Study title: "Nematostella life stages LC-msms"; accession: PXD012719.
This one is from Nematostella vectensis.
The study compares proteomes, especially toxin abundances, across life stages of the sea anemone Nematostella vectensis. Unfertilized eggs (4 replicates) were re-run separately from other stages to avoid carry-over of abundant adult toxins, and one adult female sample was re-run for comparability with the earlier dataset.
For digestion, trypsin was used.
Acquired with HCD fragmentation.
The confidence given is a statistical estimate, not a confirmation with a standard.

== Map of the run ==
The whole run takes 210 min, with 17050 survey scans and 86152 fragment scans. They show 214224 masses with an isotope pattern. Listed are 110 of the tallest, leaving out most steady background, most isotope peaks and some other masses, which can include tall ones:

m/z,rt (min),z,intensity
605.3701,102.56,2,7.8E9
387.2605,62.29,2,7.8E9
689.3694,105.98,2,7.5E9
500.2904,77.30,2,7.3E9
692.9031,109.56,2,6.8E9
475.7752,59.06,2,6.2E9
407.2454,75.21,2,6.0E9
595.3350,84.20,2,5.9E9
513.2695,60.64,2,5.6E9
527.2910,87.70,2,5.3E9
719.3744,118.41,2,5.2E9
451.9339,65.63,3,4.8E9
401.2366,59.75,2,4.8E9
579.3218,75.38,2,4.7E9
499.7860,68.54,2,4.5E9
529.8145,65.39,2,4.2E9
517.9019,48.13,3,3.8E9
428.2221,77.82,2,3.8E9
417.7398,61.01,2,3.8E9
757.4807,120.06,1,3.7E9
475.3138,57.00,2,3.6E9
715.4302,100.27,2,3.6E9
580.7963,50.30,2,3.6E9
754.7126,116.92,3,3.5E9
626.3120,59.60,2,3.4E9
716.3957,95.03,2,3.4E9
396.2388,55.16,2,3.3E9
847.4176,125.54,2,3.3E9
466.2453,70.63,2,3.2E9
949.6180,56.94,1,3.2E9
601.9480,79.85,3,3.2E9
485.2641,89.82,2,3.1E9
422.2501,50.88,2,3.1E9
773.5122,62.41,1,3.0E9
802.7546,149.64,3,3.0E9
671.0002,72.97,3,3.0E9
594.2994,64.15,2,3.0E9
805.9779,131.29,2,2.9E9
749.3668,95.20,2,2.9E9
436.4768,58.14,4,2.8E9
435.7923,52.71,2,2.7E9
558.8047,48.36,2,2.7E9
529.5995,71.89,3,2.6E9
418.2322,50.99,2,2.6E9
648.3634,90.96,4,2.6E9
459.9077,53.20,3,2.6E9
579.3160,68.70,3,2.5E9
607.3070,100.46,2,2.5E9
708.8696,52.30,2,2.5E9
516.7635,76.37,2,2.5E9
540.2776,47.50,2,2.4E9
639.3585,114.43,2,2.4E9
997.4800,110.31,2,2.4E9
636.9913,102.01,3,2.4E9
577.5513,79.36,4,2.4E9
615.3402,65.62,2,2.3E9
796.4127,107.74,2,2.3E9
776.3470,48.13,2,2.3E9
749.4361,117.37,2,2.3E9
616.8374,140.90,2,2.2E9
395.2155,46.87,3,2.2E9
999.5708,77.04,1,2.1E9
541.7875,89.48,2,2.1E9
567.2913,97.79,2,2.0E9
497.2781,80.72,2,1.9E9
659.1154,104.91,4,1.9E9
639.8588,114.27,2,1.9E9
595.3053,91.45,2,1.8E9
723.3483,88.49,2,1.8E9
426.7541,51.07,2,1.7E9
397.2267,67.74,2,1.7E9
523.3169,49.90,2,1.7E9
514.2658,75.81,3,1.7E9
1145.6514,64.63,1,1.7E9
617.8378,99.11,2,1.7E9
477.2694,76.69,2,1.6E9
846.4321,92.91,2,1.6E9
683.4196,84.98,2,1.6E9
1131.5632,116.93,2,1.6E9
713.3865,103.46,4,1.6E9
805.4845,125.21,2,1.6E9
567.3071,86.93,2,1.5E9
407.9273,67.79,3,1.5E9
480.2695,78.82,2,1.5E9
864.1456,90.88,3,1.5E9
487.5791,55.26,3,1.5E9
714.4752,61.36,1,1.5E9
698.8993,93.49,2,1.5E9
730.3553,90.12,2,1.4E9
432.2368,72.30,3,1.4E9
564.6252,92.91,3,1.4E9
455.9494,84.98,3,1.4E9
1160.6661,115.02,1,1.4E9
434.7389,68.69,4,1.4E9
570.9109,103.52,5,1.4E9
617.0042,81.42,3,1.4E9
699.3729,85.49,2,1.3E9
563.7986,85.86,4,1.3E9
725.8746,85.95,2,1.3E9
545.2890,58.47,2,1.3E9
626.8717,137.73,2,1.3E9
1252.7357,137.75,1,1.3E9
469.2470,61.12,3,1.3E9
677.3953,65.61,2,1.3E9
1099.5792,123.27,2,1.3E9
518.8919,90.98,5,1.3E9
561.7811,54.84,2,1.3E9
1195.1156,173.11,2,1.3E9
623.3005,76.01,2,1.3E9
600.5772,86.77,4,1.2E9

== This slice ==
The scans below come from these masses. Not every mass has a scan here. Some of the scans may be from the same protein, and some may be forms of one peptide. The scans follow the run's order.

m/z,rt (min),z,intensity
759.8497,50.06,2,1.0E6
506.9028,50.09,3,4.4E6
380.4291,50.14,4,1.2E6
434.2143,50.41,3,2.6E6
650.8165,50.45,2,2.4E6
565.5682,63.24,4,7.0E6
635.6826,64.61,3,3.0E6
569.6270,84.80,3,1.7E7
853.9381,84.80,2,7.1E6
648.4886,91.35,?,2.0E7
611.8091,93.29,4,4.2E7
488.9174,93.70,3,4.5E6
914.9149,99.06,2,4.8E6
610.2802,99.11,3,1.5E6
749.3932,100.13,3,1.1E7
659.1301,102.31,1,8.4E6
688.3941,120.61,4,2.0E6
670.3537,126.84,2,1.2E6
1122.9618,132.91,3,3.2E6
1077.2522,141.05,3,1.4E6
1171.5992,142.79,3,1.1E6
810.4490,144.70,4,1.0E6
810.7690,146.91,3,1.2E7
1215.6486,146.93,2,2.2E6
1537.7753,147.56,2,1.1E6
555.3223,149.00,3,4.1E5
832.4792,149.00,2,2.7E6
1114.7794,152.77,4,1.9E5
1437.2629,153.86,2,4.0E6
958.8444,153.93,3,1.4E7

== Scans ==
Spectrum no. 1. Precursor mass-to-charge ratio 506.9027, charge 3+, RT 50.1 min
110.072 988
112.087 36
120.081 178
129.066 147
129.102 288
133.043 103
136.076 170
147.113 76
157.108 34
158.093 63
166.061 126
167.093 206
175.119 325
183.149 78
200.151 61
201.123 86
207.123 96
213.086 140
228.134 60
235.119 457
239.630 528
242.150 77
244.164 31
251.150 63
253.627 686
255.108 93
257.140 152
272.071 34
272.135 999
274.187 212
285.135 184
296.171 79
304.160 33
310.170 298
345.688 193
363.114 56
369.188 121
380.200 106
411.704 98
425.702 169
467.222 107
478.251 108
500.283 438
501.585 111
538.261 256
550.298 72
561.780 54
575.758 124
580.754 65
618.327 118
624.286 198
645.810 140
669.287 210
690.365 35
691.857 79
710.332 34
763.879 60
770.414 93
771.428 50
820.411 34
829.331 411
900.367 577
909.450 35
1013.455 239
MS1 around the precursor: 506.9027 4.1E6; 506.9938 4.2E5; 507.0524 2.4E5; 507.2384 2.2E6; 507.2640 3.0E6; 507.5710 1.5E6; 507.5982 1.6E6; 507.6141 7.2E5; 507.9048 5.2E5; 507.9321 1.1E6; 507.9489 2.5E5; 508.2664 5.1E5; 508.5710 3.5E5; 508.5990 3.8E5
Candidate: RDPHLAC[Carbamidomethyl]MAYER
Certainty: 99%
Lower-ranked matches: none found
Source protein: Clathrin heavy chain (NEMVEDRAFT_v1g163153, A7RVC0)
Ions assigned: 110.072 [immonium H], 112.087 [immonium R-NH3], 133.043 [immonium C(cam)], 136.076 [immonium Y], 157.108 [y1-H2O+], 158.093 [y1-NH3+], 175.119 [y1+], 207.123 [int. PH-CO], 213.086 [int. DP], 235.119 [int. PH], 251.150 [int. HL], 253.627 [b4++], 255.108 [b2-NH3+], 272.135 [b2+], 304.160 [y2+], 310.170 [b5++], 345.688 [b6++], 363.114 [int. AC[Carbamidomethyl]M], 369.188 [b3+], 425.702 [b7++], 467.222 [y3+], 538.261 [y4+], 575.758 [y9++], 624.286 [y10++], 690.365 [b6+], 829.331 [y6+], 900.367 [y7+], 1013.455 [y8+]

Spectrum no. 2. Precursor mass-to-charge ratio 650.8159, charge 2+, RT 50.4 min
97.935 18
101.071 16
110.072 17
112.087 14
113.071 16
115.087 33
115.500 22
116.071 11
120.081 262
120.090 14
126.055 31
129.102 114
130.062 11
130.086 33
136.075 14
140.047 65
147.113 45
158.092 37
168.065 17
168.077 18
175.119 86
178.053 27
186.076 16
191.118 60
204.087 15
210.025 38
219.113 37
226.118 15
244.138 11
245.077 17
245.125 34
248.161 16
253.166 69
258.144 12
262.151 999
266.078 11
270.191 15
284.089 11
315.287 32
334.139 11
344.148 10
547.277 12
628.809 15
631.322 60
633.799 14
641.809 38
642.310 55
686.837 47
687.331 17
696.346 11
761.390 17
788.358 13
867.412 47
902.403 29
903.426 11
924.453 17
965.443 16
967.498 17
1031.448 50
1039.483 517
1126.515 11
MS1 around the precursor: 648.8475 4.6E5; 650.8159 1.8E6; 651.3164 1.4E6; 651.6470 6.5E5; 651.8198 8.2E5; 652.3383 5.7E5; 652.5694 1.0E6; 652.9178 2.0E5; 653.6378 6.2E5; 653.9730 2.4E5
Candidate: LRENTFYDSR
Certainty: 99%
Lower-ranked matches: none found
Source protein: Clathrin heavy chain (NEMVEDRAFT_v1g163153, A7RVC0)
Ions assigned: 112.087 [immonium R-NH3], 120.081 [immonium F], 136.075 [immonium Y], 158.092 [y1-NH3+], 175.119 [y1+], 244.138 [y2-H2O+], 245.125 [y2-NH3+], 253.166 [b2-NH3+], 262.151 [y2+], 270.191 [b2+], 641.809 [precursor-H2O++], 642.310 [precursor-NH3++], 761.390 [b6+], 788.358 [y6+], 902.403 [y7+], 924.453 [b7+], 1031.448 [y8+], 1039.483 [b8+], 1126.515 [b9+]

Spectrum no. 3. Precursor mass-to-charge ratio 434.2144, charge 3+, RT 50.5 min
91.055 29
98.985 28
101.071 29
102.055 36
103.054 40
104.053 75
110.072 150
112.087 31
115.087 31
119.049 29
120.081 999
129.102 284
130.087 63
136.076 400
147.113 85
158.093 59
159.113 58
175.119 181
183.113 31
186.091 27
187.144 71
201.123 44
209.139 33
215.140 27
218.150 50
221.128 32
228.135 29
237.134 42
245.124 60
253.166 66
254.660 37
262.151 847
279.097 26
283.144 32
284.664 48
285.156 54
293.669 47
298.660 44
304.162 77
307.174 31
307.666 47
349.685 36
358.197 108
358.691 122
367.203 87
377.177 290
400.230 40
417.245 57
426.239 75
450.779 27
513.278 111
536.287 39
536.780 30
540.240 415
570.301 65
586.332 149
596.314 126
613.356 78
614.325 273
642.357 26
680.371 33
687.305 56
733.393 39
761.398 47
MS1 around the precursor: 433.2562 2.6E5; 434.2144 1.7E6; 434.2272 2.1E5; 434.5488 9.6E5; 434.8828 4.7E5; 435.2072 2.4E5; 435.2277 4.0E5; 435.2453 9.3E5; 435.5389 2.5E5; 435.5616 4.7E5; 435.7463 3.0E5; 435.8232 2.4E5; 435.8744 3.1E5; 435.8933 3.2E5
Same neutral mass as scan 2, at another charge and at about the same time. Shared peaks include scan 2's b6+, y1+ and y2+.
Candidate: LRENTFYDSR
Certainty: 99%
Lower-ranked matches: none found
Source protein: Clathrin heavy chain (NEMVEDRAFT_v1g163153, A7RVC0)
Ions assigned: 102.055 [immonium E], 112.087 [immonium R-NH3], 120.081 [immonium F], 136.076 [immonium Y], 158.093 [y1-NH3+], 175.119 [y1+], 245.124 [y2-NH3+], 253.166 [b2-NH3+], 262.151 [y2+], 279.097 [int. YD], 298.660 [b5-H2O++], 307.666 [b5++], 377.177 [y3+], 513.278 [b4+], 540.240 [y4+], 586.332 [a5+], 596.314 [b5-H2O+], 614.325 [b5+], 687.305 [y5+], 733.393 [a6+], 761.398 [b6+]

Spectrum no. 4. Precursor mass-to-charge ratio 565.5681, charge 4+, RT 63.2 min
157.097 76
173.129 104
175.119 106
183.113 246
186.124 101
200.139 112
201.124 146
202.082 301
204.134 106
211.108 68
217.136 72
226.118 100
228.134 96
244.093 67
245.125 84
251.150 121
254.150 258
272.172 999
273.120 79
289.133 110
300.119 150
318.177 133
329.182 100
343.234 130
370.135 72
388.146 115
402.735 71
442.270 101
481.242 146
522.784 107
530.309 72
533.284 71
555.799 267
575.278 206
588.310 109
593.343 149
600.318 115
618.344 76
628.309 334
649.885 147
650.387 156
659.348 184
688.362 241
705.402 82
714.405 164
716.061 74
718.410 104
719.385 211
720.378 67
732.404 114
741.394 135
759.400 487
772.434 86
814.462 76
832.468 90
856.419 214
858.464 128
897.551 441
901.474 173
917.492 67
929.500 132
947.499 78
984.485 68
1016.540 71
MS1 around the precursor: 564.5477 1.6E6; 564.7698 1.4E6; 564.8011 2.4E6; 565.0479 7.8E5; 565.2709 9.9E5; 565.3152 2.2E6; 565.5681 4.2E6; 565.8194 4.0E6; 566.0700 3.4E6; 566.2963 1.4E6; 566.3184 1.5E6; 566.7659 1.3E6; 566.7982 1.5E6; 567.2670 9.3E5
Candidate: LNKFESLELC[Carbamidomethyl]KPVLQQGKK
Certainty: 90%
Lower-ranked matches: none found
Source protein: Clathrin heavy chain (NEMVEDRAFT_v1g163153, A7RVC0)
Ions assigned: 200.139 [a2+], 211.108 [b2-NH3+], 228.134 [b2+], 593.343 [y10++], 649.885 [y11++], 650.387 [y11++ isotope], 705.402 [y12-H2O++], 714.405 [y12++], 716.061 [y18+++], 814.462 [y14++], 897.551 [y8+]
Probably mixed in: SGGADIFYNGK (2+), giving 202.082 [b3+], 204.134 [y2+], 273.120 [b4+], 318.177 [y3+], 388.146 [b5+], 481.242 [y4+], 628.309 [y5+], 741.394 [y6+], 856.419 [y7+], 984.485 [y9+]

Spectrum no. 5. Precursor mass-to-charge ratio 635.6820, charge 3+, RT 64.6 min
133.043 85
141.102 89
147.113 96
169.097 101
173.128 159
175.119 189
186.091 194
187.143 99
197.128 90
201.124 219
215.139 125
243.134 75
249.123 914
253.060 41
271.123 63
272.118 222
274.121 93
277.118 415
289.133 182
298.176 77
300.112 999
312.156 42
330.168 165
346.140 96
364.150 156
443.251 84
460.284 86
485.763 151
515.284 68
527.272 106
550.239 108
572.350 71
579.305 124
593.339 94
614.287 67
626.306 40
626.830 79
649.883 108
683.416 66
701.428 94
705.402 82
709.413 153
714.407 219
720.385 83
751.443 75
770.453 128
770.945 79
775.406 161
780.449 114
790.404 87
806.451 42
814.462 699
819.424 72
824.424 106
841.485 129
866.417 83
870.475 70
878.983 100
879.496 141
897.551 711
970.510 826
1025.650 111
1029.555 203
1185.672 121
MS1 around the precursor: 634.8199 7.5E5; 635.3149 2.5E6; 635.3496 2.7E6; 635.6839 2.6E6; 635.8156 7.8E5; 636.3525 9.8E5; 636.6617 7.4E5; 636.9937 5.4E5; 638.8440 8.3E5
Candidate: FESLELC[Carbamidomethyl]KPVLQQGKK selected as M+1
Certainty: 99%
Lower-ranked matches: none found
Source protein: Clathrin heavy chain (NEMVEDRAFT_v1g163153, A7RVC0)
Ions assigned: 133.043 [immonium C(cam)], 147.113 [y1+], 249.123 [a2+], 277.118 [b2+], 312.156 [int. ESL-H2O], 330.168 [int. ESL], 346.140 [b3-H2O+], 364.150 [b3+], 443.251 [int. SLEL], 460.284 [y4+], 593.339 [y10++], 649.883 [y11++], 701.428 [y6+], 705.402 [y12-H2O++], 714.407 [y12++], 770.945 [y13++], 814.462 [y14++], 878.983 [y15++], 897.551 [y8+], 1025.650 [y9+], 1185.672 [y10+]

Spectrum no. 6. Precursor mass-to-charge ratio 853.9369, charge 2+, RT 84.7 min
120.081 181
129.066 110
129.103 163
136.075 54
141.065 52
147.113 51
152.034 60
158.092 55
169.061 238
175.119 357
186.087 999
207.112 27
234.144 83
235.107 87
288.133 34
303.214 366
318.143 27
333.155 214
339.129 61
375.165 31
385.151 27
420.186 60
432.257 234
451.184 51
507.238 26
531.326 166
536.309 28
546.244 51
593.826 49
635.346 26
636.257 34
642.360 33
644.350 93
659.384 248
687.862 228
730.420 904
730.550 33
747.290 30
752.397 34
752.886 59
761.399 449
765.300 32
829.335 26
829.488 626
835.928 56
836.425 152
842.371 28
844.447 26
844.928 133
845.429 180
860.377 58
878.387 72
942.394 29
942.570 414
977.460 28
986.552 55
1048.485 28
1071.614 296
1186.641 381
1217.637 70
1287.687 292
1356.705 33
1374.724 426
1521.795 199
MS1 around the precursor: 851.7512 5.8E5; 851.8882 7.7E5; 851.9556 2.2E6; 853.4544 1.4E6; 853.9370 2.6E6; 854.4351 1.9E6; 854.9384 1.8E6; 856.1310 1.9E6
Candidate: GQFSTDELVAQVEKR
Certainty: 99%
Lower-ranked matches: none found
Source protein: Clathrin heavy chain (NEMVEDRAFT_v1g163153, A7RVC0)
Ions assigned: 120.081 [immonium F], 158.092 [a2+], 169.061 [b2-NH3+], 175.119 [y1+], 186.087 [b2+], 207.112 [int. FS-CO], 235.107 [int. FS], 303.214 [y2+], 333.155 [b3+], 420.186 [b4+], 432.257 [y3+], 451.184 [int. FSTD], 531.326 [y4+], 536.309 [y9++], 593.826 [y10++], 635.346 [y11-H2O++], 636.257 [b6+], 642.360 [y5-NH3+], 644.350 [y11++], 659.384 [y5+], 687.862 [y12++], 730.420 [y6+], 747.290 [b7-H2O+], 752.397 [y13-H2O++], 752.886 [y13-NH3++], 761.399 [y13++], 765.300 [b7+], 829.488 [y7+], 844.928 [precursor-H2O++], 845.429 [precursor-NH3++], 860.377 [b8-H2O+], 878.387 [b8+], 942.570 [y8+], 977.460 [b9+], 1048.485 [b10+], 1071.614 [y9+], 1186.641 [y10+], 1287.687 [y11+], 1356.705 [y12-H2O+], 1374.724 [y12+], 1521.795 [y13+]

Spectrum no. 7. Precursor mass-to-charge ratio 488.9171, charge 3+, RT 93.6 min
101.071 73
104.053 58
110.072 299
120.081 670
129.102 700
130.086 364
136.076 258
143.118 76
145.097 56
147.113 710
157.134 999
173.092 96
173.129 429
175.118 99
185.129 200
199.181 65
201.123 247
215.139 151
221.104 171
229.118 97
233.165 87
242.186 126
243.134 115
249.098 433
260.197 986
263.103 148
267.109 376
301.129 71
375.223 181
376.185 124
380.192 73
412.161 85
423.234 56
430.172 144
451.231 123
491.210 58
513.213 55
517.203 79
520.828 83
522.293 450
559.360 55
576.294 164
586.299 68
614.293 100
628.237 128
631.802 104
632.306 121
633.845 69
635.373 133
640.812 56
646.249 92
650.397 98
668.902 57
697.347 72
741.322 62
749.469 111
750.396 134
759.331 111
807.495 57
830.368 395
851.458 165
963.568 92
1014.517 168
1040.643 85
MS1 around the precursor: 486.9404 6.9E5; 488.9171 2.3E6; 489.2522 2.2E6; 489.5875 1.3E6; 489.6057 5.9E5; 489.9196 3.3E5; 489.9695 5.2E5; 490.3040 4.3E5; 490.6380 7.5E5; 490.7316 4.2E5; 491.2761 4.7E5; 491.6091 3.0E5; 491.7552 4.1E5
Candidate: ALEHYTDIFDIK
Certainty: 99%
Lower-ranked matches: none found
Source protein: Clathrin heavy chain (NEMVEDRAFT_v1g163153, A7RVC0)
Ions assigned: 110.072 [immonium H], 120.081 [immonium F], 129.102 [y1-H2O+], 130.086 [y1-NH3+], 136.076 [immonium Y], 147.113 [y1+], 157.134 [a2+], 185.129 [b2+], 201.123 [int. DI-CO], 215.139 [int. LE-CO], 229.118 [int. DI], 242.186 [y2-H2O+], 243.134 [int. LE], 249.098 [int. EH-H2O], 260.197 [y2+], 263.103 [int. FD], 267.109 [int. EH], 301.129 [int. HY], 375.223 [y3+], 376.185 [int. DIF], 380.192 [int. LEH], 412.161 [int. EHY-H2O], 423.234 [a4+], 430.172 [int. EHY], 451.231 [b4+], 491.210 [int. DIFD], 517.203 [int. HYTD], 522.293 [y4+], 576.294 [y9++], 586.299 [a5+], 614.293 [b5+], 631.802 [y10-H2O++], 632.306 [y10-H2O++ isotope], 635.373 [y5+], 640.812 [y10++], 697.347 [y11++], 750.396 [y6+], 830.368 [b7+], 851.458 [y7+], 1014.517 [y8+]

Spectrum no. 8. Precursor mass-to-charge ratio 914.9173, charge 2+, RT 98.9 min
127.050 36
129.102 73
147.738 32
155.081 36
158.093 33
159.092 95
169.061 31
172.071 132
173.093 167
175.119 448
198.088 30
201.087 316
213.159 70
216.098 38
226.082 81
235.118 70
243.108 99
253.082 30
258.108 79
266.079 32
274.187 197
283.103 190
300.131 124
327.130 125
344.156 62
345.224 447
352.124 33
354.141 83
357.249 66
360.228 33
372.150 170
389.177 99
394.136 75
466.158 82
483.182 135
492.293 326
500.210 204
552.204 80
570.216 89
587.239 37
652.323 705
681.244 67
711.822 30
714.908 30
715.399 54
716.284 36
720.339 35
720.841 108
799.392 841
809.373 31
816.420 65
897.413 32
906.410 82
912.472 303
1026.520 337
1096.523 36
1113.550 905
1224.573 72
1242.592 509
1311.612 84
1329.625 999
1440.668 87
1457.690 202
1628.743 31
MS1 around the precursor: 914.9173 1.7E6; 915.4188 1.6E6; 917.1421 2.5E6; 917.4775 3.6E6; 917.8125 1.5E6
Candidate: AEGNQSESNLFC[Carbamidomethyl]FAVR
Certainty: 99%
Lower-ranked matches: none found
Source protein: Clathrin heavy chain (NEMVEDRAFT_v1g163153, A7RVC0)
Ions assigned: 158.093 [y1-NH3+], 172.071 [int. GN], 173.093 [a2+], 175.119 [y1+], 198.088 [int. QS-H2O], 201.087 [b2+], 216.098 [int. QS], 243.108 [int. NQ], 258.108 [b3+], 274.187 [y2+], 300.131 [int. GNQ], 344.156 [a4+], 345.224 [y3+], 354.141 [b4-H2O+], 372.150 [b4+], 483.182 [b5-NH3+], 492.293 [y4+], 500.210 [b5+], 570.216 [b6-NH3+], 587.239 [b6+], 652.323 [y5+], 716.284 [b7+], 720.339 [y12-H2O++], 799.392 [y6+], 906.410 [precursor-NH3++], 912.472 [y7+], 1026.520 [y8+], 1096.523 [y9-NH3+], 1113.550 [y9+], 1224.573 [y10-H2O+], 1242.592 [y10+], 1311.612 [y11-H2O+], 1329.625 [y11+], 1440.668 [y12-NH3+], 1457.690 [y12+], 1628.743 [y14+]

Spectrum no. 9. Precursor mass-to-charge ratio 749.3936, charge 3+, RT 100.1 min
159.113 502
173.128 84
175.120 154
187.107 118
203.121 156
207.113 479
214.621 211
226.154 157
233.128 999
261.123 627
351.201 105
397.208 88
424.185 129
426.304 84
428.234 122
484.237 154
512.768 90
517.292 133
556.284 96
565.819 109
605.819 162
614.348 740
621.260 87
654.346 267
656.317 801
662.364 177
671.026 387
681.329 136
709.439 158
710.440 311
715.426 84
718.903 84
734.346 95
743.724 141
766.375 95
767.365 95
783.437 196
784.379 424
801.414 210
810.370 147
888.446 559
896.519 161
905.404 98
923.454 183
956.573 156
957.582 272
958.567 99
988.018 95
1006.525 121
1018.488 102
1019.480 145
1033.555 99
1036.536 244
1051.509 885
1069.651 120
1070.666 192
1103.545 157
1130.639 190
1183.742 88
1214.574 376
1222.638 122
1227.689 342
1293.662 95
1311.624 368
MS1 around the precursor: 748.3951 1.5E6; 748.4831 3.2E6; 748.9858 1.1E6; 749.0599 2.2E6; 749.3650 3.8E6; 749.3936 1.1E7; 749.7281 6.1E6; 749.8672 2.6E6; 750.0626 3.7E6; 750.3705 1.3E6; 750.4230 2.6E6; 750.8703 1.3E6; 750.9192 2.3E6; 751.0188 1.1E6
Candidate: RRDPELWASVLLETNQYR
Certainty: 99%
Lower-ranked matches: none found
Source protein: Clathrin heavy chain (NEMVEDRAFT_v1g163153, A7RVC0)
Ions assigned: 175.120 [y1+], 214.621 [b3++], 428.234 [b3+], 512.768 [b8++], 556.284 [b9++], 605.819 [b10++], 662.364 [b11++], 681.329 [y5+], 718.903 [b12++], 743.724 [precursor-NH3+++], 810.370 [y6+], 923.454 [y7+], 1006.525 [b8-H2O+], 1036.536 [y8+], 1222.638 [y10+], 1293.662 [y11+]

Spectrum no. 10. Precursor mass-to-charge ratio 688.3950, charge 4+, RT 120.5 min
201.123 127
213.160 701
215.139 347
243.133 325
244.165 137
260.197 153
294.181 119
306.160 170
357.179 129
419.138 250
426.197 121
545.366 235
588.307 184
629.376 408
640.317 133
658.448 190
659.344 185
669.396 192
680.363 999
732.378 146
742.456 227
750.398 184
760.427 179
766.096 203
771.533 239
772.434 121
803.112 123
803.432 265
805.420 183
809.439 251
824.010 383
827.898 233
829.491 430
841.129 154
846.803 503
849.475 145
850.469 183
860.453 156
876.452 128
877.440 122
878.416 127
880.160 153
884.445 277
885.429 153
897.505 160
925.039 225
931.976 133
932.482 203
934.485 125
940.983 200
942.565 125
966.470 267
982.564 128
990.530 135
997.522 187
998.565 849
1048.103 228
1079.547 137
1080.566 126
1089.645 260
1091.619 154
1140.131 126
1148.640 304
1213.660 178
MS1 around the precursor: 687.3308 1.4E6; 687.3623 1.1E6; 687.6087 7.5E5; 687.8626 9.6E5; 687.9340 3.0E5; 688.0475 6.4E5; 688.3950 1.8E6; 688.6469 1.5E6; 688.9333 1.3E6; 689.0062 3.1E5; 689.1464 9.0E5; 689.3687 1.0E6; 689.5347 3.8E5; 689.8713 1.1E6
Candidate: IVLENSVFSDHRNLQNLLILTAIK
Certainty: 90%
Lower-ranked matches: none found
Source protein: Clathrin heavy chain (NEMVEDRAFT_v1g163153, A7RVC0)
Ions assigned: 213.160 [b2+], 260.197 [y2+], 357.179 [int. LEN], 545.366 [y5+], 658.448 [y6+], 766.096 [y20+++], 771.533 [y7+], 824.010 [y14++], 846.803 [y22+++], 925.039 [y16++], 998.565 [y17++], 1048.103 [y18++], 1091.619 [y19++], 1140.131 [y20-NH3++], 1148.640 [y20++]

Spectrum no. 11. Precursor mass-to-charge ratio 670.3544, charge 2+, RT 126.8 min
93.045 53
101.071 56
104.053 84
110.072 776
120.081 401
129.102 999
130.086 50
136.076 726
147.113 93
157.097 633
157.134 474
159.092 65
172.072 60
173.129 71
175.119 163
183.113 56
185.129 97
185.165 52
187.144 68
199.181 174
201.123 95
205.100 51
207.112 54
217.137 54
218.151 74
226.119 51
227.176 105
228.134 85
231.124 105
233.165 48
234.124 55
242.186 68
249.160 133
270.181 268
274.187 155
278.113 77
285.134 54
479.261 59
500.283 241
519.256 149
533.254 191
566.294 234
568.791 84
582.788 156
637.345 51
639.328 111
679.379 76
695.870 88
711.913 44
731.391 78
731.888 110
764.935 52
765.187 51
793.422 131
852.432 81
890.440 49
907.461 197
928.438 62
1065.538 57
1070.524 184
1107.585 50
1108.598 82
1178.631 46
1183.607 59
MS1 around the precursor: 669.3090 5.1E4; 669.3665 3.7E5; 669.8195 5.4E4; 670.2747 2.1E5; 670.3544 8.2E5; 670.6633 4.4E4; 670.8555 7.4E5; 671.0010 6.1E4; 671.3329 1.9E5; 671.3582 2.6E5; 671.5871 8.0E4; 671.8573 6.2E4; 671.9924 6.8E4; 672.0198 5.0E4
Candidate: [Carbamyl]-LLYNNISNFAK
Certainty: 90%
Lower-ranked matches: none found
Source protein: Clathrin heavy chain (NEMVEDRAFT_v1g163153, A7RVC0)
Ions assigned: 120.081 [immonium F], 129.102 [a1+], 130.086 [y1-NH3+], 136.076 [immonium Y], 147.113 [y1+], 157.097 [b1+], 201.123 [y2-NH3+], 218.151 [y2+], 228.134 [int. NI], 242.186 [a2+], 270.181 [b2+], 278.113 [int. YN], 479.261 [y4+], 566.294 [y5+], 679.379 [y6+], 793.422 [y7+], 890.440 [y8-NH3+], 907.461 [y8+], 1070.524 [y9+], 1183.607 [y10+]

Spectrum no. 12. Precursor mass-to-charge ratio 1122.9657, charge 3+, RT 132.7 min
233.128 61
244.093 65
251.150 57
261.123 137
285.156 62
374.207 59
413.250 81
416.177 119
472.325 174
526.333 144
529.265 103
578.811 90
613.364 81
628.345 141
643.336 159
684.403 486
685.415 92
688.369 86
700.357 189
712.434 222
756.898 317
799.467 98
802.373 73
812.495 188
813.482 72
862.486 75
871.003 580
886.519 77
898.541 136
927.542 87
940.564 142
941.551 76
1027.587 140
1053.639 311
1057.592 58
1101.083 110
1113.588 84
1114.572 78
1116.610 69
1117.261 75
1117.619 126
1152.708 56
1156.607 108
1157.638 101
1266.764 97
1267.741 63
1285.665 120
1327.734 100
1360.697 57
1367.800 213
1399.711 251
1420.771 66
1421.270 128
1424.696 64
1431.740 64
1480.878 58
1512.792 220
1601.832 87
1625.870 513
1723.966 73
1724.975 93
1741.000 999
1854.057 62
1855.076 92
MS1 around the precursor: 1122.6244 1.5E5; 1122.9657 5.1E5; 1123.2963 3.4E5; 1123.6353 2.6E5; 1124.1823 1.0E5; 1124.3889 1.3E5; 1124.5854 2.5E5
Candidate: KGQVLSVSVEEENIIPYITNVLQKPDLALR selected as M+1
Certainty: 99%
Lower-ranked matches: none found
Source protein: Clathrin heavy chain (NEMVEDRAFT_v1g163153, A7RVC0)
Ions assigned: 233.128 [int. PY-CO], 244.093 [int. EN], 261.123 [int. PY], 285.156 [int. GQV], 374.207 [int. IPY], 413.250 [b4+], 472.325 [y4+], 526.333 [b5+], 578.811 [b11++], 613.364 [b6+], 643.336 [b12++], 684.403 [y6+], 688.369 [int. PYITNV], 700.357 [b13++], 712.434 [b7+], 756.898 [b14++], 799.467 [b8+], 812.495 [y7+], 813.482 [y14-H2O++], 862.486 [y15-NH3++], 871.003 [y15++], 898.541 [b9+], 927.542 [y16++], 940.564 [y8+], 1027.587 [b10+], 1053.639 [y9+], 1116.610 [precursor-H2O+++], 1152.708 [y10+], 1156.607 [b11+], 1266.764 [y11+], 1285.665 [b12+], 1327.734 [y23++], 1367.800 [y12+], 1399.711 [b13+], 1420.771 [y25++], 1421.270 [y25++ isotope], 1480.878 [y13+], 1512.792 [b14+], 1625.870 [b15+], 1723.966 [y15-NH3+], 1724.975 [y15-NH3+ isotope], 1741.000 [y15+], 1854.057 [y16+], 1855.076 [y16+ isotope]

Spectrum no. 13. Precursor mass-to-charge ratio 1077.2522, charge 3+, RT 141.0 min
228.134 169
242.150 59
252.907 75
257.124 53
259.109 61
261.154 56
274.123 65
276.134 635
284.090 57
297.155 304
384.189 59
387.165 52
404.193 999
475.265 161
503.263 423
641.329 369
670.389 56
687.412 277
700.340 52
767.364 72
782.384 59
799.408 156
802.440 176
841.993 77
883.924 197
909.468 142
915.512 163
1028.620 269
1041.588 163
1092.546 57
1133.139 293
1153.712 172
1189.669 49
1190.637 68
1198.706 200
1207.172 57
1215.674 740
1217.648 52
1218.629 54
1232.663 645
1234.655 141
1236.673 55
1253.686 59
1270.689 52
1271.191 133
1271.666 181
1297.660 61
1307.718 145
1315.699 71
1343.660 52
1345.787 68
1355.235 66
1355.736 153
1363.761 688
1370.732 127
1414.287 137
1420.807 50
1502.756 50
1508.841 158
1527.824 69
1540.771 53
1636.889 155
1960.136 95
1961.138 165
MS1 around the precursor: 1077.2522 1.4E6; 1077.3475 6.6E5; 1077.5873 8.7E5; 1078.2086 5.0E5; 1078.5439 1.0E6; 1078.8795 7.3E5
Candidate: FQQVPAQPGQTSPLLQYFGILLDQGKLNK selected as M+1
Certainty: 99%
Lower-ranked matches: none found
Source protein: Clathrin heavy chain (NEMVEDRAFT_v1g163153, A7RVC0)
Ions assigned: 228.134 [int. QV], 242.150 [int. LQ], 257.124 [int. QQ], 259.109 [b2-NH3+], 261.154 [y2+], 276.134 [b2+], 297.155 [int. PAQ], 384.189 [int. PGQT], 387.165 [b3-NH3+], 404.193 [b3+], 475.265 [a4+], 503.263 [b4+], 670.389 [y6-NH3+], 687.412 [y6+], 782.384 [b7-NH3+], 799.408 [b7+], 802.440 [y7+], 915.512 [y8+], 1028.620 [y9+], 1198.706 [y11+], 1207.172 [y22-NH3++], 1215.674 [y22++], 1270.689 [y23-H2O++], 1271.191 [y23-NH3++], 1345.787 [y12+], 1355.235 [y25-NH3++], 1355.736 [y25-NH3++ isotope], 1363.761 [y25++], 1508.841 [y13+], 1636.889 [y14+], 1960.136 [y17+], 1961.138 [y17+ isotope]

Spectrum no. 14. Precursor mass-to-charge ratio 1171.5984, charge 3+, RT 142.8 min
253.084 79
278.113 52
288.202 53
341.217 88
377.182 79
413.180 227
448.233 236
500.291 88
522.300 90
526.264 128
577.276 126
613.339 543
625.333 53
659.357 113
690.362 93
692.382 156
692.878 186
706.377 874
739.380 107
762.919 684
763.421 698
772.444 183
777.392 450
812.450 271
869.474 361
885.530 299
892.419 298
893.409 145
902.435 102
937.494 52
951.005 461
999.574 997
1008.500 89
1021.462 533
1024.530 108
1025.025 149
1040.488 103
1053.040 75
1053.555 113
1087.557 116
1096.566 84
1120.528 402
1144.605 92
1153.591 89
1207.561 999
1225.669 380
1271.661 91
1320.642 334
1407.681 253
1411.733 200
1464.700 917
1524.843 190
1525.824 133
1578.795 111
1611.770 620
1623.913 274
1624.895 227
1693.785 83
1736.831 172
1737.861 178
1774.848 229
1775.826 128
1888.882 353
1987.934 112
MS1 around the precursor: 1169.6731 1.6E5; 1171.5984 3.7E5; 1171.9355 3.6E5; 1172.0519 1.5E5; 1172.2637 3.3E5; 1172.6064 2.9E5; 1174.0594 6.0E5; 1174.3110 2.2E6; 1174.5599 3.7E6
Candidate: AIVHTHLLNPEWLVNYFGSLSVEDSLEC[Carbamidomethyl]LR selected as M+1
Certainty: 99%
Lower-ranked matches: none found
Source protein: Clathrin heavy chain (NEMVEDRAFT_v1g163153, A7RVC0)
Ions assigned: 278.113 [int. NY], 288.202 [y2+], 341.217 [int. LLN], 377.182 [int. VNY], 413.180 [int. PEW], 448.233 [y3+], 500.291 [b9++], 522.300 [b5+], 526.264 [int. PEWL], 577.276 [y4+], 613.339 [b11++], 625.333 [int. PEWLV], 659.357 [b6+], 690.362 [y5+], 706.377 [b12++], 739.380 [int. PEWLVN], 762.919 [b13++], 763.421 [b13++ isotope], 772.444 [b7+], 777.392 [y6+], 812.450 [b14++], 869.474 [b15++], 885.530 [b8+], 892.419 [y7+], 951.005 [b16++], 999.574 [b9+], 1021.462 [y8+], 1024.530 [b17++], 1025.025 [b17++ isotope], 1053.040 [b18++], 1087.557 [b19-H2O++], 1096.566 [b19++], 1120.528 [y9+], 1144.605 [b20-NH3++], 1207.561 [y10+], 1225.669 [b11+], 1320.642 [y11+], 1407.681 [y12+], 1411.733 [b12+], 1464.700 [y13+], 1524.843 [b13+], 1611.770 [y14+], 1623.913 [b14+], 1774.848 [y15+], 1888.882 [y16+], 1987.934 [y17+]

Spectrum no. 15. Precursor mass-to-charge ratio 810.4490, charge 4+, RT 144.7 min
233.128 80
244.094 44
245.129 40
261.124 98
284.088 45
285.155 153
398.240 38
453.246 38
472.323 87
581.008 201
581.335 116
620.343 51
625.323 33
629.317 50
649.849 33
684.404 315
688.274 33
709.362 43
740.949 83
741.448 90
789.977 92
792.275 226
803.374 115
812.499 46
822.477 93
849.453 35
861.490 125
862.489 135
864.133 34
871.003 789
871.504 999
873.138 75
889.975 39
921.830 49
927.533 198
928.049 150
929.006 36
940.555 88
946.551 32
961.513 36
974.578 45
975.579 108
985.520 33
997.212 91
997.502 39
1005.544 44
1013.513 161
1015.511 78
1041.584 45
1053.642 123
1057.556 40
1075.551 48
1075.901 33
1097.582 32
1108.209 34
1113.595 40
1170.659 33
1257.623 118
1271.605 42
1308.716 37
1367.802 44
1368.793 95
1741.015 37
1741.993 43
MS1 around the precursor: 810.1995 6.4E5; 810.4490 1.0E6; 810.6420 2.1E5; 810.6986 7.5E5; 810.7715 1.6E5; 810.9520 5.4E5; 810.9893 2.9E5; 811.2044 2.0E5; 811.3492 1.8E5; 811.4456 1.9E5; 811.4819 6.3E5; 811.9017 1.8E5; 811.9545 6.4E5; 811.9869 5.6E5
Candidate: GQVLSVSVEEENIIPYITNVLQKPDLALR selected as M+1
Certainty: 85%
Lower-ranked matches: anything else, 15%
Source protein: Clathrin heavy chain (NEMVEDRAFT_v1g163153, A7RVC0)
Ions assigned: 285.155 [b3+], 398.240 [b4+], 472.323 [y4+], 581.008 [y15+++], 684.404 [y6+], 740.949 [y13++], 741.448 [y13++ isotope], 812.499 [y7+], 822.477 [y14++], 862.489 [y15-NH3++], 871.003 [y15++], 871.504 [y15++ isotope], 940.555 [y8+], 975.579 [y17-NH3++], 1053.642 [y9+], 1271.605 [b12+], 1367.802 [y12+], 1741.015 [y15+]

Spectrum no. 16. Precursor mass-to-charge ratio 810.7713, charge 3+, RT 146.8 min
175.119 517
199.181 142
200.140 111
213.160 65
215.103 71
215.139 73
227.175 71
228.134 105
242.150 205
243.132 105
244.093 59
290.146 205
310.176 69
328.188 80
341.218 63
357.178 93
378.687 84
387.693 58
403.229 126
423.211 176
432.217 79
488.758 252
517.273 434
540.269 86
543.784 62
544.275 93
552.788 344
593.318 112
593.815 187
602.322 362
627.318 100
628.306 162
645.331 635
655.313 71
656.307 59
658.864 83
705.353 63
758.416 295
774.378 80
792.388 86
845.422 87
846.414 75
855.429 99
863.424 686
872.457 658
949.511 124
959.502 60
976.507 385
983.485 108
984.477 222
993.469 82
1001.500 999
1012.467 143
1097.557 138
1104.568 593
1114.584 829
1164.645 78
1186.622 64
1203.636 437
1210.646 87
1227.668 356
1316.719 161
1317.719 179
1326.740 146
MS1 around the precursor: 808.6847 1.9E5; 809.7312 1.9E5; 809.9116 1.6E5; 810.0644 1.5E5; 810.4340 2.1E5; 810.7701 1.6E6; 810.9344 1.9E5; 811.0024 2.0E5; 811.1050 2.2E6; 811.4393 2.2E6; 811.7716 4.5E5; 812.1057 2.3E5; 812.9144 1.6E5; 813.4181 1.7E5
Candidate: KFDVNTSAIQVLIENIQNLDR
Certainty: 99%
Lower-ranked matches: none found
Source protein: Clathrin heavy chain (NEMVEDRAFT_v1g163153, A7RVC0)
Ions assigned: 175.119 [y1+], 199.181 [int. LI-CO], 200.140 [int. QV-CO], 213.160 [int. VL], 215.103 [int. DV], 215.139 [int. IE-CO], 227.175 [int. LI], 228.134 [int. QV], 242.150 [int. IQ], 243.132 [int. IE], 244.093 [int. EN], 290.146 [y2+], 341.218 [int. IQV], 357.178 [int. IEN], 387.693 [b7-H2O++], 403.229 [y3+], 423.211 [b8-H2O++], 432.217 [b8++], 488.758 [b9++], 517.273 [y4+], 543.784 [b10-H2O++], 544.275 [b10-NH3++], 552.788 [b10++], 593.318 [b11-H2O++], 602.322 [b11++], 627.318 [y5-H2O+], 628.306 [y5-NH3+], 645.331 [y5+], 658.864 [b12++], 705.353 [b6+], 758.416 [y6+], 774.378 [b7-H2O+], 792.388 [b7+], 845.422 [b8-H2O+], 855.429 [y7-NH3+], 863.424 [b8+], 872.457 [y7+], 976.507 [b9+], 983.485 [y8-H2O+], 984.477 [y8-NH3+], 1001.500 [y8+], 1097.557 [y9-NH3+], 1104.568 [b10+], 1114.584 [y9+], 1203.636 [b11+], 1210.646 [y10-NH3+], 1227.668 [y10+], 1316.719 [b12+], 1317.719 [b12+ isotope], 1326.740 [y11+]

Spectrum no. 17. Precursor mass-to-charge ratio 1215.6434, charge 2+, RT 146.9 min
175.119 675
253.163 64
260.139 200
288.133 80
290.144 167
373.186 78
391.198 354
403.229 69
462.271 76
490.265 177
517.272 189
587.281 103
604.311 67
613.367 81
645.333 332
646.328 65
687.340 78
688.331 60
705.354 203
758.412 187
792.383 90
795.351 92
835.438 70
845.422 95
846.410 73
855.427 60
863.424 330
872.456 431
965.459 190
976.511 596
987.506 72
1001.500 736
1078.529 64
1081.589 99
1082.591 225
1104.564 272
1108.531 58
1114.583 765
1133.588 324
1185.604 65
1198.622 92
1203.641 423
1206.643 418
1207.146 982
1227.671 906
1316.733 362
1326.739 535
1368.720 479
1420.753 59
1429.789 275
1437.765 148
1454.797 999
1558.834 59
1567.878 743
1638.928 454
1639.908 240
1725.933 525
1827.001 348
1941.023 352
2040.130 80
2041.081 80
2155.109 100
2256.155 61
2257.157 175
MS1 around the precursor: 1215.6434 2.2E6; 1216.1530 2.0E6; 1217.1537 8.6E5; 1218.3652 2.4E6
The same neutral mass as scan 16, in a different charge state and at about the same time. Shared peaks include that scan's y4+, y5+, y6+, y7+, y8+, y9+, y10+ and y11+.
Candidate: KFDVNTSAIQVLIENIQNLDR
Certainty: 90%
Lower-ranked matches: none found
Source protein: Clathrin heavy chain (NEMVEDRAFT_v1g163153, A7RVC0)
Ions assigned: 175.119 [y1+], 290.144 [y2+], 373.186 [b3-H2O+], 391.198 [b3+], 403.229 [y3+], 462.271 [a4+], 490.265 [b4+], 517.272 [y4+], 587.281 [b5-NH3+], 604.311 [b5+], 645.333 [y5+], 687.340 [b6-H2O+], 688.331 [b6-NH3+], 705.354 [b6+], 758.412 [y6+], 792.383 [b7+], 845.422 [b8-H2O+], 846.410 [b8-NH3+], 855.427 [y7-NH3+], 863.424 [b8+], 872.456 [y7+], 976.511 [b9+], 1001.500 [y8+], 1104.564 [b10+], 1114.583 [y9+], 1185.604 [b11-H2O+], 1203.641 [b11+], 1206.643 [precursor-H2O++], 1207.146 [precursor-NH3++], 1227.671 [y10+], 1316.733 [b12+], 1326.739 [y11+], 1429.789 [b13+], 1437.765 [y12-NH3+], 1454.797 [y12+], 1558.834 [b14+], 1567.878 [y13+], 1638.928 [y14+], 1725.933 [y15+], 1827.001 [y16+], 1941.023 [y17+], 2040.130 [y18+], 2155.109 [y19+], 2256.155 [b20+]

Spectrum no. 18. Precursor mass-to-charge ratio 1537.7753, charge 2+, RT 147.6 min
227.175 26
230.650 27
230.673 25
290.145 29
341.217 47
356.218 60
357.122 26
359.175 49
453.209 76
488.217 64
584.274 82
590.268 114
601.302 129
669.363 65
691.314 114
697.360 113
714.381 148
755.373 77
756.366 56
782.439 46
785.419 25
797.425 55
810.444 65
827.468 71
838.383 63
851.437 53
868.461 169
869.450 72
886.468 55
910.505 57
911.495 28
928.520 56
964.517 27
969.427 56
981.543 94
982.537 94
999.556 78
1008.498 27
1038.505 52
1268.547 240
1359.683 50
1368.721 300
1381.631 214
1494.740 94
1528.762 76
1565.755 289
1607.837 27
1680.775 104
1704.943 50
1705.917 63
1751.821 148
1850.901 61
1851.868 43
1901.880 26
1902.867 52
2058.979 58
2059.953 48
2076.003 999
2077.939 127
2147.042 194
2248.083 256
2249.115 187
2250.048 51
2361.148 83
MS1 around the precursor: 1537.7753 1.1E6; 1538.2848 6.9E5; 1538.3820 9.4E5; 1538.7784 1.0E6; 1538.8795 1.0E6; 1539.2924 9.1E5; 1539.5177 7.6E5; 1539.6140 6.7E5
Candidate: LLEMNLLTAPQVADAILGNQMFTHYDR
Certainty: 99%
Lower-ranked matches: none found
Source protein: Clathrin heavy chain (NEMVEDRAFT_v1g163153, A7RVC0)
Ions assigned: 227.175 [b2+], 290.145 [y2+], 341.217 [int. NLL], 356.218 [b3+], 359.175 [int. MNL], 453.209 [y3+], 488.217 [int. LEMN], 584.274 [b5-NH3+], 590.268 [y4+], 601.302 [b5+], 691.314 [y5+], 697.360 [b6-NH3+], 714.381 [b6+], 810.444 [b7-NH3+], 827.468 [b7+], 838.383 [y6+], 910.505 [b8-H2O+], 911.495 [b8-NH3+], 928.520 [b8+], 969.427 [y7+], 981.543 [b9-H2O+], 982.537 [b9-NH3+], 999.556 [b9+], 1038.505 [y18++], 1268.547 [y10+], 1381.631 [y11+], 1528.762 [precursor-H2O++], 1565.755 [y13+], 1680.775 [y14+], 1751.821 [y15+], 1850.901 [y16+], 2058.979 [y18-NH3+], 2076.003 [y18+], 2147.042 [y19+], 2248.083 [y20+], 2361.148 [y21+]

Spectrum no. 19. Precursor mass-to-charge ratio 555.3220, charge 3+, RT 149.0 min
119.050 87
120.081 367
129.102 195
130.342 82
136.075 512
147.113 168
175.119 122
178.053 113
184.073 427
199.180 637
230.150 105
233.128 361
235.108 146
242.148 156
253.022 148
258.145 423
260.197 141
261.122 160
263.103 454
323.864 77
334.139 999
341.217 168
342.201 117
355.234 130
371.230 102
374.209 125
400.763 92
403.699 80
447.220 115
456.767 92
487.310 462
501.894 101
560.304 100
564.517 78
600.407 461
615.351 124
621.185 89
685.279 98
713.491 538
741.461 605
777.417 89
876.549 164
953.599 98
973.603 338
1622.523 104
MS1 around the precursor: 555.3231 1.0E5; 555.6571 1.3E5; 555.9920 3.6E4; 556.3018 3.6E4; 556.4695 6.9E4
Candidate: LIDFAMPYIIQVLK
Certainty: 99%
Lower-ranked matches: none found
Source protein: Clathrin heavy chain (NEMVEDRAFT_v1g163153, A7RVC0)
Ions assigned: 120.081 [immonium F], 129.102 [y1-H2O+], 136.075 [immonium Y], 147.113 [y1+], 199.180 [a2+], 260.197 [y2+], 334.139 [int. DFA], 341.217 [int. IQV], 342.201 [b3+], 355.234 [int. IIQ], 374.209 [int. PYI], 487.310 [y8++], 560.304 [b5+], 600.407 [y5+], 615.351 [int. PYIIQ], 713.491 [y6+], 876.549 [y7+], 973.603 [y8+]

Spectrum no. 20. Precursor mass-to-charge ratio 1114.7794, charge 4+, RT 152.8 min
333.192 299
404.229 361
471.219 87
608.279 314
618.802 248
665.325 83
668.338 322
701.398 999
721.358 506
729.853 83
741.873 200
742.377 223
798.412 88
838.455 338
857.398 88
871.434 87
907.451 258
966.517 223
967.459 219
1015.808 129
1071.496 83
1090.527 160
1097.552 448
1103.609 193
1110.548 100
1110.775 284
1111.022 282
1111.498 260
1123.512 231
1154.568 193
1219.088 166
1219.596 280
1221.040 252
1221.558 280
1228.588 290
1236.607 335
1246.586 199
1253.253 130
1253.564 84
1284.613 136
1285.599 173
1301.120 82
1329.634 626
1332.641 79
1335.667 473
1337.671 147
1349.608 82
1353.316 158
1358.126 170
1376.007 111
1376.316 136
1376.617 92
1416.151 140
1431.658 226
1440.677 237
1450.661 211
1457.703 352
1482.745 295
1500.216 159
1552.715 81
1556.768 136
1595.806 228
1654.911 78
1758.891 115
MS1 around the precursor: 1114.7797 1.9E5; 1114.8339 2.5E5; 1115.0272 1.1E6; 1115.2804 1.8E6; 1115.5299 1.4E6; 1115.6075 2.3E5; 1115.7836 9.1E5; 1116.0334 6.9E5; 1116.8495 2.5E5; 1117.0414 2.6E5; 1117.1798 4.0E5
Candidate: AAEQAHLWSELVFLYEKYEEYDNAVQTMMQHPTVAWK
Certainty: 99%
Lower-ranked matches: none found
Source protein: Clathrin heavy chain (NEMVEDRAFT_v1g163153, A7RVC0)
Ions assigned: 333.192 [y2+], 404.229 [y3+], 471.219 [b5+], 608.279 [b6+], 618.802 [b11++], 665.325 [y11++], 668.338 [b12++], 701.398 [y6+], 721.358 [b7+], 741.873 [b13++], 742.377 [b13++ isotope], 798.412 [b14++], 838.455 [y7+], 871.434 [y15++], 907.451 [b8+], 966.517 [y8+], 967.459 [b24+++], 1097.552 [y9+], 1123.512 [b10+], 1154.568 [b19++], 1219.088 [b20++], 1219.596 [b20++ isotope], 1221.040 [y20++], 1228.588 [y10+], 1236.607 [b11+], 1329.634 [y11+], 1335.667 [b12+], 1349.608 [y22++], 1358.126 [b22++], 1440.677 [y12-NH3+], 1450.661 [b24++], 1457.703 [y12+], 1482.745 [b13+], 1500.216 [b25++], 1552.715 [y25-NH3++], 1556.768 [y13+], 1595.806 [b14+], 1758.891 [b15+]

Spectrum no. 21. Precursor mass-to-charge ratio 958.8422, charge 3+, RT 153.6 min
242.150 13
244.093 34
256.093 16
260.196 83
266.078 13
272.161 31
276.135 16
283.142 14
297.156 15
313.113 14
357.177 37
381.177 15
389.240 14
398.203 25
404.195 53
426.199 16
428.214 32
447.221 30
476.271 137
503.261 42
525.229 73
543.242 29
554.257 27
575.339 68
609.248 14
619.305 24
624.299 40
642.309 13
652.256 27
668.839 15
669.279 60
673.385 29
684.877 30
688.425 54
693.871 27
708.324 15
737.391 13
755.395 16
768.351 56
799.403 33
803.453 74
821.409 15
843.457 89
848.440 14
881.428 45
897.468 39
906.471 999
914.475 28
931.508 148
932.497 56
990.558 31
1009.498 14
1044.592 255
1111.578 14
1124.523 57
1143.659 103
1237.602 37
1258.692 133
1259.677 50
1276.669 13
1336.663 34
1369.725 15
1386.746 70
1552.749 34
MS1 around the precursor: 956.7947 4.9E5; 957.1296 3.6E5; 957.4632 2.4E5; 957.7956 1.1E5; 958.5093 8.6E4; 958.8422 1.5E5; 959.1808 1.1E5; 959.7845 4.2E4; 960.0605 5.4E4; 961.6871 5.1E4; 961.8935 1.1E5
Candidate: FQQVPAQPGQTSPLLQ[Deamidated]YFGILLDQGK
Certainty: 20%
Lower-ranked matches: FQQVPAQPGQTSPLLQYFGILLDQGK selected as M+1, 20%; anything else, 60%
Source protein: Clathrin heavy chain (NEMVEDRAFT_v1g163153, A7RVC0), if the peptide is right
Ions assigned, assuming the first: 276.135 [b2+], 404.195 [b3+], 447.221 [y4+], 503.261 [b4+], 673.385 [y6+], 799.403 [b7+], 803.453 [y14++], 990.558 [y9+]

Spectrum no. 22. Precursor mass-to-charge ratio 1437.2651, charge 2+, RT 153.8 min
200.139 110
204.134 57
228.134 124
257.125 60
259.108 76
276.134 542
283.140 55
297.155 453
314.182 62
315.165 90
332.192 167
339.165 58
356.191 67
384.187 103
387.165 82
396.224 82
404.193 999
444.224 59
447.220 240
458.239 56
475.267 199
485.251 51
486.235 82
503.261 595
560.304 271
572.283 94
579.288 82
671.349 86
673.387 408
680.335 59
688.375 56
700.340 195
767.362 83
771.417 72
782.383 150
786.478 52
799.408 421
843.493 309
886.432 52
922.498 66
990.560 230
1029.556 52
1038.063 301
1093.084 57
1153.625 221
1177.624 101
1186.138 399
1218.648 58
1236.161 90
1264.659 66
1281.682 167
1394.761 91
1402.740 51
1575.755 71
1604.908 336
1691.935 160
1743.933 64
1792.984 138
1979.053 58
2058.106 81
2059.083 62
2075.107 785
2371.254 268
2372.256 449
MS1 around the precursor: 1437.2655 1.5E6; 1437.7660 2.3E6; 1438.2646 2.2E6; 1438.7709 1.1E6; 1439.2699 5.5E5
Candidate: FQQVPAQPGQTSPLLQYFGILLDQGK
Certainty: 99%
Lower-ranked matches: none found
Source protein: Clathrin heavy chain (NEMVEDRAFT_v1g163153, A7RVC0)
Ions assigned: 200.139 [int. QV-CO], 204.134 [y2+], 228.134 [int. QV], 257.125 [int. QQ], 259.108 [b2-NH3+], 276.134 [b2+], 283.140 [int. QPG], 297.155 [int. PAQ], 314.182 [y3-H2O+], 315.165 [y3-NH3+], 332.192 [y3+], 356.191 [int. QQV], 384.187 [int. PGQT], 387.165 [b3-NH3+], 396.224 [int. QVPA], 404.193 [b3+], 447.220 [y4+], 475.267 [a4+], 485.251 [b4-H2O+], 486.235 [b4-NH3+], 503.261 [b4+], 560.304 [y5+], 579.288 [int. PAQPGQ], 671.349 [b6+], 673.387 [y6+], 771.417 [a7+], 782.383 [b7-NH3+], 786.478 [y7+], 799.408 [b7+], 843.493 [y8+], 990.560 [y9+], 1029.556 [y19-NH3++], 1038.063 [y19++], 1093.084 [y20-H2O++], 1153.625 [y10+], 1177.624 [y22-NH3++], 1186.138 [y22++], 1264.659 [y11-NH3+], 1281.682 [y11+], 1394.761 [y12+], 1604.908 [y14+], 1691.935 [y15+], 1792.984 [y16+], 2058.106 [y19-NH3+], 2075.107 [y19+], 2371.254 [y22+], 2372.256 [y22+ isotope]

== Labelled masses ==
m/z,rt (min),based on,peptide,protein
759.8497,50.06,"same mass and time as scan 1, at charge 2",RDPHLAC[Carbamidomethyl]MAYER,Clathrin heavy chain (A7RVC0)
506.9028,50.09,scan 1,RDPHLAC[Carbamidomethyl]MAYER,Clathrin heavy chain (A7RVC0)
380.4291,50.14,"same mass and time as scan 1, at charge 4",RDPHLAC[Carbamidomethyl]MAYER,Clathrin heavy chain (A7RVC0)
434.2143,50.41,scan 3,LRENTFYDSR,Clathrin heavy chain (A7RVC0)
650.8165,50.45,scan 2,LRENTFYDSR,Clathrin heavy chain (A7RVC0)
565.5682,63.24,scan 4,LNKFESLELC[Carbamidomethyl]KPVLQQGKK,Clathrin heavy chain (A7RVC0)
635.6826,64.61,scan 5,FESLELC[Carbamidomethyl]KPVLQQGKK selected as M+1,Clathrin heavy chain (A7RVC0)
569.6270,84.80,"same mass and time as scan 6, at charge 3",GQFSTDELVAQVEKR,Clathrin heavy chain (A7RVC0)
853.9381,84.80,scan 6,GQFSTDELVAQVEKR,Clathrin heavy chain (A7RVC0)
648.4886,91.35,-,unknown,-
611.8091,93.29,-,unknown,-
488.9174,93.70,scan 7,ALEHYTDIFDIK,Clathrin heavy chain (A7RVC0)
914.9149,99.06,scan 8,AEGNQSESNLFC[Carbamidomethyl]FAVR,Clathrin heavy chain (A7RVC0)
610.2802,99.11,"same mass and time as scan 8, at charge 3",AEGNQSESNLFC[Carbamidomethyl]FAVR,Clathrin heavy chain (A7RVC0)
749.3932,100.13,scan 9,RRDPELWASVLLETNQYR,Clathrin heavy chain (A7RVC0)
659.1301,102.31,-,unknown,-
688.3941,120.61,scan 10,IVLENSVFSDHRNLQNLLILTAIK,Clathrin heavy chain (A7RVC0)
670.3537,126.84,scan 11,[Carbamyl]-LLYNNISNFAK,Clathrin heavy chain (A7RVC0)
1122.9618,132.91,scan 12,KGQVLSVSVEEENIIPYITNVLQKPDLALR selected as M+1,Clathrin heavy chain (A7RVC0)
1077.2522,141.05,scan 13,FQQVPAQPGQTSPLLQYFGILLDQGKLNK selected as M+1,Clathrin heavy chain (A7RVC0)
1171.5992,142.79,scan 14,AIVHTHLLNPEWLVNYFGSLSVEDSLEC[Carbamidomethyl]LR selected as M+1,Clathrin heavy chain (A7RVC0)
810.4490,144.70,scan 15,GQVLSVSVEEENIIPYITNVLQKPDLALR selected as M+1,Clathrin heavy chain (A7RVC0)
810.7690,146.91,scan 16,KFDVNTSAIQVLIENIQNLDR,Clathrin heavy chain (A7RVC0)
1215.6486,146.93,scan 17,KFDVNTSAIQVLIENIQNLDR,Clathrin heavy chain (A7RVC0)
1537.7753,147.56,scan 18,LLEMNLLTAPQVADAILGNQMFTHYDR,Clathrin heavy chain (A7RVC0)
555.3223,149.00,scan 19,LIDFAMPYIIQVLK,Clathrin heavy chain (A7RVC0)
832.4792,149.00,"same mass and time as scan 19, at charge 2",LIDFAMPYIIQVLK,Clathrin heavy chain (A7RVC0)
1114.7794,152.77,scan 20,AAEQAHLWSELVFLYEKYEEYDNAVQTMMQHPTVAWK,Clathrin heavy chain (A7RVC0)
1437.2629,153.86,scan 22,FQQVPAQPGQTSPLLQYFGILLDQGK,Clathrin heavy chain (A7RVC0)
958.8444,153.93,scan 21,FQQVPAQPGQTSPLLQ[Deamidated]YFGILLDQGK (only a guess),"Clathrin heavy chain (A7RVC0), if the peptide is right"

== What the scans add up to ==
- Scans 1, 2, 3, 4, 5, 6, 7, 8, 9, 10, 11, 12, 13, 14, 15, 16, 17, 18, 19, 20 and 22: 19 peptides of Clathrin heavy chain (NEMVEDRAFT_v1g163153, A7RVC0). These scans cover residues 206-221, 321-350, 401-445, 585-611, 627-638, 640-669, 839-853, 895-904, 913-924, 951-968, 1012-1035, 1075-1095, 1217-1227, 1352-1388 and 1592-1605 of its 1677 residues. Scan 21 may belong here too.